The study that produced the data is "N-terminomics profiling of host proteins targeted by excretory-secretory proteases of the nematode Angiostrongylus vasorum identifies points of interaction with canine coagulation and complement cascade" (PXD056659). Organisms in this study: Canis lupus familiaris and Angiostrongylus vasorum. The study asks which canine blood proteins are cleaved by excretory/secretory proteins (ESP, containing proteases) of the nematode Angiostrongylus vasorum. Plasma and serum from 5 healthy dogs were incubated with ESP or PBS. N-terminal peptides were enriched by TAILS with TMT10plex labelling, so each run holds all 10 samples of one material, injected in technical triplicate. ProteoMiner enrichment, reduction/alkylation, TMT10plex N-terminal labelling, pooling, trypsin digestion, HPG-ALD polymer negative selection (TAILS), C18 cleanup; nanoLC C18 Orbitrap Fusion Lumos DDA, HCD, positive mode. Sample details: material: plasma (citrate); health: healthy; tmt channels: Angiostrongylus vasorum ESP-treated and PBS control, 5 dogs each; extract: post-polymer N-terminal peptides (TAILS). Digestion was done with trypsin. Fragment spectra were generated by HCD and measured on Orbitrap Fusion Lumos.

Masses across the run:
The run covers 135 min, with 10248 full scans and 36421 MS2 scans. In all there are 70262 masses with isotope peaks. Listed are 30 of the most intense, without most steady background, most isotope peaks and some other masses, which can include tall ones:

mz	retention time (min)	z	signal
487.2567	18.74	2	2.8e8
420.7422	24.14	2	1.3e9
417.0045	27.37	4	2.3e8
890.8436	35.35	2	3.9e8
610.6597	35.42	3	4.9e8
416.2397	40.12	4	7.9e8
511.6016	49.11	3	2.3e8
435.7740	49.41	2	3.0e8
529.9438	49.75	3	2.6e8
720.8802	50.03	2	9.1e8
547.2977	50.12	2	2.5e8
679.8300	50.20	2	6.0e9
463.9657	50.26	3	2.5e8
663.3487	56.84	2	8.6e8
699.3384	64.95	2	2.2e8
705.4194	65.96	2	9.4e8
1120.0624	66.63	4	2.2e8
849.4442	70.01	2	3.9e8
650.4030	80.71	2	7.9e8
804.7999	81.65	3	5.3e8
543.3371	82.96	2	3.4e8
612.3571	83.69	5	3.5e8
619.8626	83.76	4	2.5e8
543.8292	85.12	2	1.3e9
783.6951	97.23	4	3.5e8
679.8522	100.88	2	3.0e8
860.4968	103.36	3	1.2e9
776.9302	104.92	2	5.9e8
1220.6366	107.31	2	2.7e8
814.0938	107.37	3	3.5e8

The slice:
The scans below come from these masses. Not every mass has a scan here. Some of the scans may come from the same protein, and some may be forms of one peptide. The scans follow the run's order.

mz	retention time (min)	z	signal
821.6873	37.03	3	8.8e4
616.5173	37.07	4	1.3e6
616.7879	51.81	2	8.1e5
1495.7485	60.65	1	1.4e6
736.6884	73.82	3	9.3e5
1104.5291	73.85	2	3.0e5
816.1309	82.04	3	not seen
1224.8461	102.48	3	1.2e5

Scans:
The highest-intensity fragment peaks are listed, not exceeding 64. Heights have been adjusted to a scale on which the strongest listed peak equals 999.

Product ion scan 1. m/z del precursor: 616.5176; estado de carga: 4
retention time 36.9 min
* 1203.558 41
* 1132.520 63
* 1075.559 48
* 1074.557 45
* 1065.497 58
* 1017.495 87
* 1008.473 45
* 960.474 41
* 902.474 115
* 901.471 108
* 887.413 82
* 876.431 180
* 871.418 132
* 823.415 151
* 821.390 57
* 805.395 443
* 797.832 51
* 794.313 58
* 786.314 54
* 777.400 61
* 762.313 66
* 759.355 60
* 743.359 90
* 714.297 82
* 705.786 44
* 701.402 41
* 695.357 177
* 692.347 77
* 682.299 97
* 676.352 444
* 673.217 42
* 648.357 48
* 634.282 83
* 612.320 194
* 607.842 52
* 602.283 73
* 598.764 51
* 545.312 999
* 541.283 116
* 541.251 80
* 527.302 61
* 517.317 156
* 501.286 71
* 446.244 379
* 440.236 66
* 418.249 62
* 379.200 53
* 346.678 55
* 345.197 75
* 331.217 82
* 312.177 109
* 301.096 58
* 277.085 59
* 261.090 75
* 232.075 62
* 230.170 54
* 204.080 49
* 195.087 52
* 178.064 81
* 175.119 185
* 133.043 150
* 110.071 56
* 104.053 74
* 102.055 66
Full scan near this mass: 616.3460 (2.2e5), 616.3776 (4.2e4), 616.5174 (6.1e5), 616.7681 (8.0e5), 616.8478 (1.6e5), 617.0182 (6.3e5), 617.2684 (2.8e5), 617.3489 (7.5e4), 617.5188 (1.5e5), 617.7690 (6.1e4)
Marked peaks: 175.12 y1 +R; 312.18 y2 +H; 440.24 y3 +Q; 541.28 y4 +T; 612.32 y5 +A; 759.36 y6 +M[Oxidation]; 887.41 y7 +Q; 541.25 y9++ +GH; 598.76 y10++ +D; 634.28 y11++ +A; 714.30 y12++ +C[Carbamidomethyl]; 794.31 y13++ +C[Carbamidomethyl]; 345.20 b1 +[TMT6plex]-D; 446.24 b2 +T; 545.31 b3 +V; 676.35 b4 +M; 805.40 b5 +E; 876.43 b6 +A; 695.36 y6-CH4SO; 823.42 y7-CH4SO; 960.47 y8-CH4SO; 1017.50 y9-CH4SO; 1132.52 y10-CH4SO; 1203.56 y11-CH4SO; 602.28 y11-CH4SO++; 682.30 y12-CH4SO++; 705.79 y12-NH3++; 762.31 y13-CH4SO++; 527.30 b3-H2O; 418.25 a2; 517.32 a3; 648.36 a4; 777.40 a5; 195.09 int(GH); 204.08 int(AC[Carbamidomethyl]-CO); 232.08 int(AC[Carbamidomethyl]); 261.09 int(ME); 102.06 immonium E; 104.05 immonium M; 110.07 immonium H; 133.04 immonium C(cam); 230.17 whole tag
Putative peptide: [TMT6plex]-DTVMEAC[Carbamidomethyl]C[Carbamidomethyl]ADGHQM[Oxidation]ATQHR
ID confidence: very likely, 95%
Protein: Fibulin-1 (FBLN1, A0A8P0P8W2, Canis lupus)

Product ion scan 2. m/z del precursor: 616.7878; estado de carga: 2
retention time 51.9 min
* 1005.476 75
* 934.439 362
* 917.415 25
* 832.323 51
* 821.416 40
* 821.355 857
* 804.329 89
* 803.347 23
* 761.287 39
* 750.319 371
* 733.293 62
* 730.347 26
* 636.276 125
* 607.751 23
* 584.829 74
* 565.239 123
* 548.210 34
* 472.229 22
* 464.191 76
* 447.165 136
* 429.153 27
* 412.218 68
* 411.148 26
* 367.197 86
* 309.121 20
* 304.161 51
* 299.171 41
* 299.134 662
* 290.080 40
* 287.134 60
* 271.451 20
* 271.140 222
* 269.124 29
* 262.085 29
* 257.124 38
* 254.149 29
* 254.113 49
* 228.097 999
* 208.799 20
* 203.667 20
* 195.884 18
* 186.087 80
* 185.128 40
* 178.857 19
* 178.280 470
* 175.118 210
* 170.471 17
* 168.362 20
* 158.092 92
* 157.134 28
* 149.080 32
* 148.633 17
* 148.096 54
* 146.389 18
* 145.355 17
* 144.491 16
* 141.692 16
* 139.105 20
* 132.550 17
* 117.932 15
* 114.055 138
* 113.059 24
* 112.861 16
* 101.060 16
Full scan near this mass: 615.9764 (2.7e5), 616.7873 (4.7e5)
Marked peaks: 175.12 y1 +R; 304.16 y2 +E; 464.19 y3 +C[Carbamidomethyl]; 565.24 y4 +T; 636.28 y5 +A; 750.32 y6 +N; 821.36 y7 +A; 934.44 y8 +L; 1005.48 y9 +A; 114.06 b1 +[Acetyl]-A; 228.10 b2 +N; 299.13 b3 +A; 412.22 b4 +L; 158.09 y1-NH3; 287.13 y2-NH3; 447.17 y3-NH3; 548.21 y4-NH3; 733.29 y6-NH3; 803.35 y7-H2O; 804.33 y7-NH3; 917.42 y8-NH3; 271.14 a3; 157.13 int(AL-CO); 185.13 int(AL); 186.09 int(NA); 257.12 int(ANA); 262.09 int(TC[Carbamidomethyl]); 290.08 int(C[Carbamidomethyl]E); 299.17 int(NAL)
Putative peptide: [Acetyl]-ANALANATC[Carbamidomethyl]ER
ID confidence: near certain, 99%
Protein: LIM and senescent cell antigen-like-containing domain protein (LIMS1, A0A8C0YZ34, Canis lupus)

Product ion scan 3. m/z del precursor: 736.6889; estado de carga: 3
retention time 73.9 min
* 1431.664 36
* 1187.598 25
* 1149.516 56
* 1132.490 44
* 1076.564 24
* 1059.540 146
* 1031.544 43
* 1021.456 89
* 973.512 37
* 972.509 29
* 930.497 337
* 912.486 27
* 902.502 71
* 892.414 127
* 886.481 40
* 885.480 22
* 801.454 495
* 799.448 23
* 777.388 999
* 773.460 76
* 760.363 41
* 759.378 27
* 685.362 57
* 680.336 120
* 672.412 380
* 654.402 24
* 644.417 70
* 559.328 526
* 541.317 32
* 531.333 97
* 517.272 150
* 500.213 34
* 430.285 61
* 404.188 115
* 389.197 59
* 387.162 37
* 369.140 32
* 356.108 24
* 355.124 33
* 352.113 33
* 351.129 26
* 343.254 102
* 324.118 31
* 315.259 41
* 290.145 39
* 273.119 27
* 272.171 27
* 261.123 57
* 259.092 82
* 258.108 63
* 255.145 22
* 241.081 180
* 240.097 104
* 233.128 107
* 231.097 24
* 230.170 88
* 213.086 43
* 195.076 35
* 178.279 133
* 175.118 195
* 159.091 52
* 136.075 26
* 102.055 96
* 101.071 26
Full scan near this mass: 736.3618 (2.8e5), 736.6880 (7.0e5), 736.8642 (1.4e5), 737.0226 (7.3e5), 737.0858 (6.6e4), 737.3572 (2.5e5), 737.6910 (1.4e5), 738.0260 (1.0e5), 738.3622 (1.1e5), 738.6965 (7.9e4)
Marked peaks: 175.12 y1 +R; 290.15 y2 +D; 404.19 y3 +N; 517.27 y4 +L; 680.34 y5 +Y; 777.39 y6 +P; 389.20 y6++; 892.41 y7 +D; 1021.46 y8 +E; 1149.52 y9 +Q; 343.25 b1 +[TMT6plex]-I; 430.29 b2 +S; 559.33 b3 +E; 672.41 b4 +I; 801.45 b5 +E; 930.50 b6 +E; 1059.54 b7 +E; 1187.60 b8 +Q; 1431.66 b10 +ED; 273.12 y2-NH3; 387.16 y3-NH3; 759.38 y6-H2O; 760.36 y6-NH3; 1132.49 y9-NH3; 541.32 b3-H2O; 654.40 b4-H2O; 912.49 b6-H2O; 315.26 a1; 531.33 a3; 644.42 a4; 773.46 a5; 902.50 a6; 1031.54 a7; 213.09 int(DP); 231.10 int(EE-CO); 233.13 int(PY-CO); 240.10 int(EQ-H2O); 241.08 int(EE-H2O); 258.11 int(EQ); 259.09 int(EE); 261.12 int(PY); 101.07 immonium Q; 102.06 immonium E; 136.08 immonium Y; 230.17 whole tag
Putative peptide: [TMT6plex]-ISEIEEEQEDPYLNDR
ID confidence: near certain, 99%
Protein: Fibulin-1 (FBLN1, A0A8P0P8W2, Canis lupus)

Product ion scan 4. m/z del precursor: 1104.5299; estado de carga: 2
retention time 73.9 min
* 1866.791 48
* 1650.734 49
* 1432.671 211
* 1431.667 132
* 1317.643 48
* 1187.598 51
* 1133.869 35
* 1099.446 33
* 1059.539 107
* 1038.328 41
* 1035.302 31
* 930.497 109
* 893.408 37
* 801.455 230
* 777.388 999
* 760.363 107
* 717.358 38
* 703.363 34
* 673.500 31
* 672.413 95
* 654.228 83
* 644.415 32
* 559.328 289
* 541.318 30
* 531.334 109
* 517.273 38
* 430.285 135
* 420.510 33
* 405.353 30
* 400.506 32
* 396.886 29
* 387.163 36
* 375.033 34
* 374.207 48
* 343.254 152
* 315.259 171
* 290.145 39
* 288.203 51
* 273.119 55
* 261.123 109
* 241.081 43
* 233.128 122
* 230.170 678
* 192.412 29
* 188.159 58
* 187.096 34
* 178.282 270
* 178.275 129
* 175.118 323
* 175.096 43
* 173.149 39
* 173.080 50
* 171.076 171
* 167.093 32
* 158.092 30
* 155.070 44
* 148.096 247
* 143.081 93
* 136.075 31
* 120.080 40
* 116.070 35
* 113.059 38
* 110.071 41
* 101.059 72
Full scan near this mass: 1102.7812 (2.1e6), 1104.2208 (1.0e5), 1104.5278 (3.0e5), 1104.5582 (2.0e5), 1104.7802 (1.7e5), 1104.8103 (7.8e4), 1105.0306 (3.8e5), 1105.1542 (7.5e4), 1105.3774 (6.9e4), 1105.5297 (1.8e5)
Same neutral mass as scan 3, in a different charge state and at about the same time. The peaks in common include that scan's b6, b7, b8, b10, y1, y2, y4 and y6.
Marked peaks: 175.12 y1 +R; 290.15 y2 +D; 517.27 y4 +LN; 777.39 y6 +PY; 343.25 b1 +[TMT6plex]-I; 430.29 b2 +S; 559.33 b3 +E; 672.41 b4 +I; 801.46 b5 +E; 930.50 b6 +E; 1059.54 b7 +E; 1187.60 b8 +Q; 1431.67 b10 +ED; 158.09 y1-NH3; 273.12 y2-NH3; 387.16 y3-NH3; 760.36 y6-NH3; 541.32 b3-H2O; 315.26 a1; 531.33 a3; 644.42 a4; 233.13 int(PY-CO); 261.12 int(PY); 374.21 int(PYL); 136.08 immonium Y; 230.17 whole tag; 1432.67 b10 13C
Putative peptide: [TMT6plex]-ISEIEEEQEDPYLNDR
ID confidence: near certain, 99%
Protein: Fibulin-1 (FBLN1, A0A8P0P8W2, Canis lupus)

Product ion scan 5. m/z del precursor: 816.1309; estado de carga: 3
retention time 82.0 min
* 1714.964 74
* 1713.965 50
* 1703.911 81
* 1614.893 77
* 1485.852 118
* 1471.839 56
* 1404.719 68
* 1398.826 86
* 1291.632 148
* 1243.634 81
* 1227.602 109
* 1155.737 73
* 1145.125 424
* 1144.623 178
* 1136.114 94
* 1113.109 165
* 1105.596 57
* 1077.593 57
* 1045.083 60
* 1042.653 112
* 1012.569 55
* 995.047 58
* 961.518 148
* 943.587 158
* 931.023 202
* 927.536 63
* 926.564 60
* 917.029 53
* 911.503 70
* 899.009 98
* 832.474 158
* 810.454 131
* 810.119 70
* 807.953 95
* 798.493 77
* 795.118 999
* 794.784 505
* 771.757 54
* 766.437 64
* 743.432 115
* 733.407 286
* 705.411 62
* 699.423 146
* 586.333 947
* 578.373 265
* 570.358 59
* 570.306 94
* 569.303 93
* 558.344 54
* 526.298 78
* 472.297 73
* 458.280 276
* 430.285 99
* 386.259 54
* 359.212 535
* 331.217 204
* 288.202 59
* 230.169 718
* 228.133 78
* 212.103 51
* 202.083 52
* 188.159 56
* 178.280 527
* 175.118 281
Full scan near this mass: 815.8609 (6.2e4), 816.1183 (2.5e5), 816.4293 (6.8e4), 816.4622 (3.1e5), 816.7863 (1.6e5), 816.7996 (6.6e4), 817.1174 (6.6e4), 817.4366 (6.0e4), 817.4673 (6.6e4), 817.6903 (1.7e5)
Marked peaks: 175.12 y1 +R; 288.20 y2 +L; 943.59 y7; 472.30 y7++; 1042.65 y8 +V; 1155.74 y9 +L; 578.37 y9++; 1398.83 y12 +GGE; 1485.85 y13 +S; 743.43 y13++; 1614.89 y14 +E; 807.95 y14++; 1713.97 y15 +V; 995.05 y17++ +QF; 359.21 b1 +[TMT6plex]-E; 458.28 b2 +V; 586.33 b3 +Q; 733.41 b4 +F; 832.47 b5 +V; 961.52 b6 +E; 1291.63 b10; 1404.72 b11 +L; 931.02 b13++ +VK[TMT6plex]; 926.56 y7-NH3; 331.22 a1; 430.29 a2; 558.34 a3; 705.41 a4; 810.12 parent-H2O+++; 810.45 parent-NH3+++; 202.08 int(SGG); 212.10 int(PGG); 228.13 int(VQ); 230.17 whole tag; 1714.96 y15 13C
Putative peptide: [TMT6plex]-EVQFVESGGELVK[TMT6plex]PGGSLR
ID confidence: likely, 75%

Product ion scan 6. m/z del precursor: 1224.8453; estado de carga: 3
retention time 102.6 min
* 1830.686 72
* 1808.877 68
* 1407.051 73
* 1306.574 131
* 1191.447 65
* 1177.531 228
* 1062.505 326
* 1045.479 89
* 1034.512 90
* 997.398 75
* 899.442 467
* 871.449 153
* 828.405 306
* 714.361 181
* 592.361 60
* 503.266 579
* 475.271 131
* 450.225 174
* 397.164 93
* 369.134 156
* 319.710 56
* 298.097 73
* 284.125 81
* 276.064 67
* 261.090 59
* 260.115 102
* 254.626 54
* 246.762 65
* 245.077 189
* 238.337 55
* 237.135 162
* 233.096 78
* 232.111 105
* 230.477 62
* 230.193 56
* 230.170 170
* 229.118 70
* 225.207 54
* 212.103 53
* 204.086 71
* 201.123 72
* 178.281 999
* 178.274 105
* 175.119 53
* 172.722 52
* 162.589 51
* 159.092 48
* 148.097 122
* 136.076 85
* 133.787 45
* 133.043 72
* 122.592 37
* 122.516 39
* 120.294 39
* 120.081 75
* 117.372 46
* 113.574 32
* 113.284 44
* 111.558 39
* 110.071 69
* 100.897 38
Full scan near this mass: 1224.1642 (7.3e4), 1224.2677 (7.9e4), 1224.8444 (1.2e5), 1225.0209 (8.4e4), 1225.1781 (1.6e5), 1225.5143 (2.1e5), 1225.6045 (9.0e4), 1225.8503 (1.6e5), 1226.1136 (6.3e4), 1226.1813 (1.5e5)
Marked peaks: 503.27 b3 +[TMT6plex]-SGE; 714.36 b5 +PN; 828.41 b6 +N; 899.44 b7 +A; 1062.51 b8 +Y; 1177.53 b9 +D; 1306.57 b10 +E; 233.10 y2-H2O; 1045.48 b8-NH3; 475.27 a3; 871.45 a7; 1034.51 a8; 284.13 int(GEP); 369.13 int(AC[Carbamidomethyl]H); 397.16 int(C[Carbamidomethyl]HV); 110.07 immonium H; 133.04 immonium C(cam); 136.08 immonium Y; 159.09 immonium W; 230.17 whole tag
Putative peptide: [TMT6plex]-SGEPNNAYDEEDC[Carbamidomethyl]VEMVASGGWNDVAC[Carbamidomethyl]HVTM
ID confidence: toss-up, 60%
Protein: Collectin-11 (A0A8C0NWL8, Canis lupus), if the peptide is right

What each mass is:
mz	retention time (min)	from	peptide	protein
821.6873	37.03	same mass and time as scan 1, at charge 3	[TMT6plex]-DTVMEAC[Carbamidomethyl]C[Carbamidomethyl]ADGHQM[Oxidation]ATQHR	FBLN1
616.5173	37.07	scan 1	[TMT6plex]-DTVMEAC[Carbamidomethyl]C[Carbamidomethyl]ADGHQM[Oxidation]ATQHR	FBLN1
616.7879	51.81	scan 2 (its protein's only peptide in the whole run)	[Acetyl]-ANALANATC[Carbamidomethyl]ER	LIMS1 (rests on one peptide)
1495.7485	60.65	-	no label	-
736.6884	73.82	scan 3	[TMT6plex]-ISEIEEEQEDPYLNDR	FBLN1
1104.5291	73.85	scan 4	[TMT6plex]-ISEIEEEQEDPYLNDR	FBLN1
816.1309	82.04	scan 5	[TMT6plex]-EVQFVESGGELVK[TMT6plex]PGGSLR (uncertain)	-
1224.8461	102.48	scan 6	[TMT6plex]-SGEPNNAYDEEDC[Carbamidomethyl]VEMVASGGWNDVAC[Carbamidomethyl]HVTM (uncertain)	Collectin-11 (A0A8C0NWL8), if the peptide is right

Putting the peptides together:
- Scans 1, 3 and 4: 2 peptides of Fibulin-1 (FBLN1, A0A8P0P8W2, Canis lupus). These scans cover residues 86-104 and 223-238 of its 762 residues.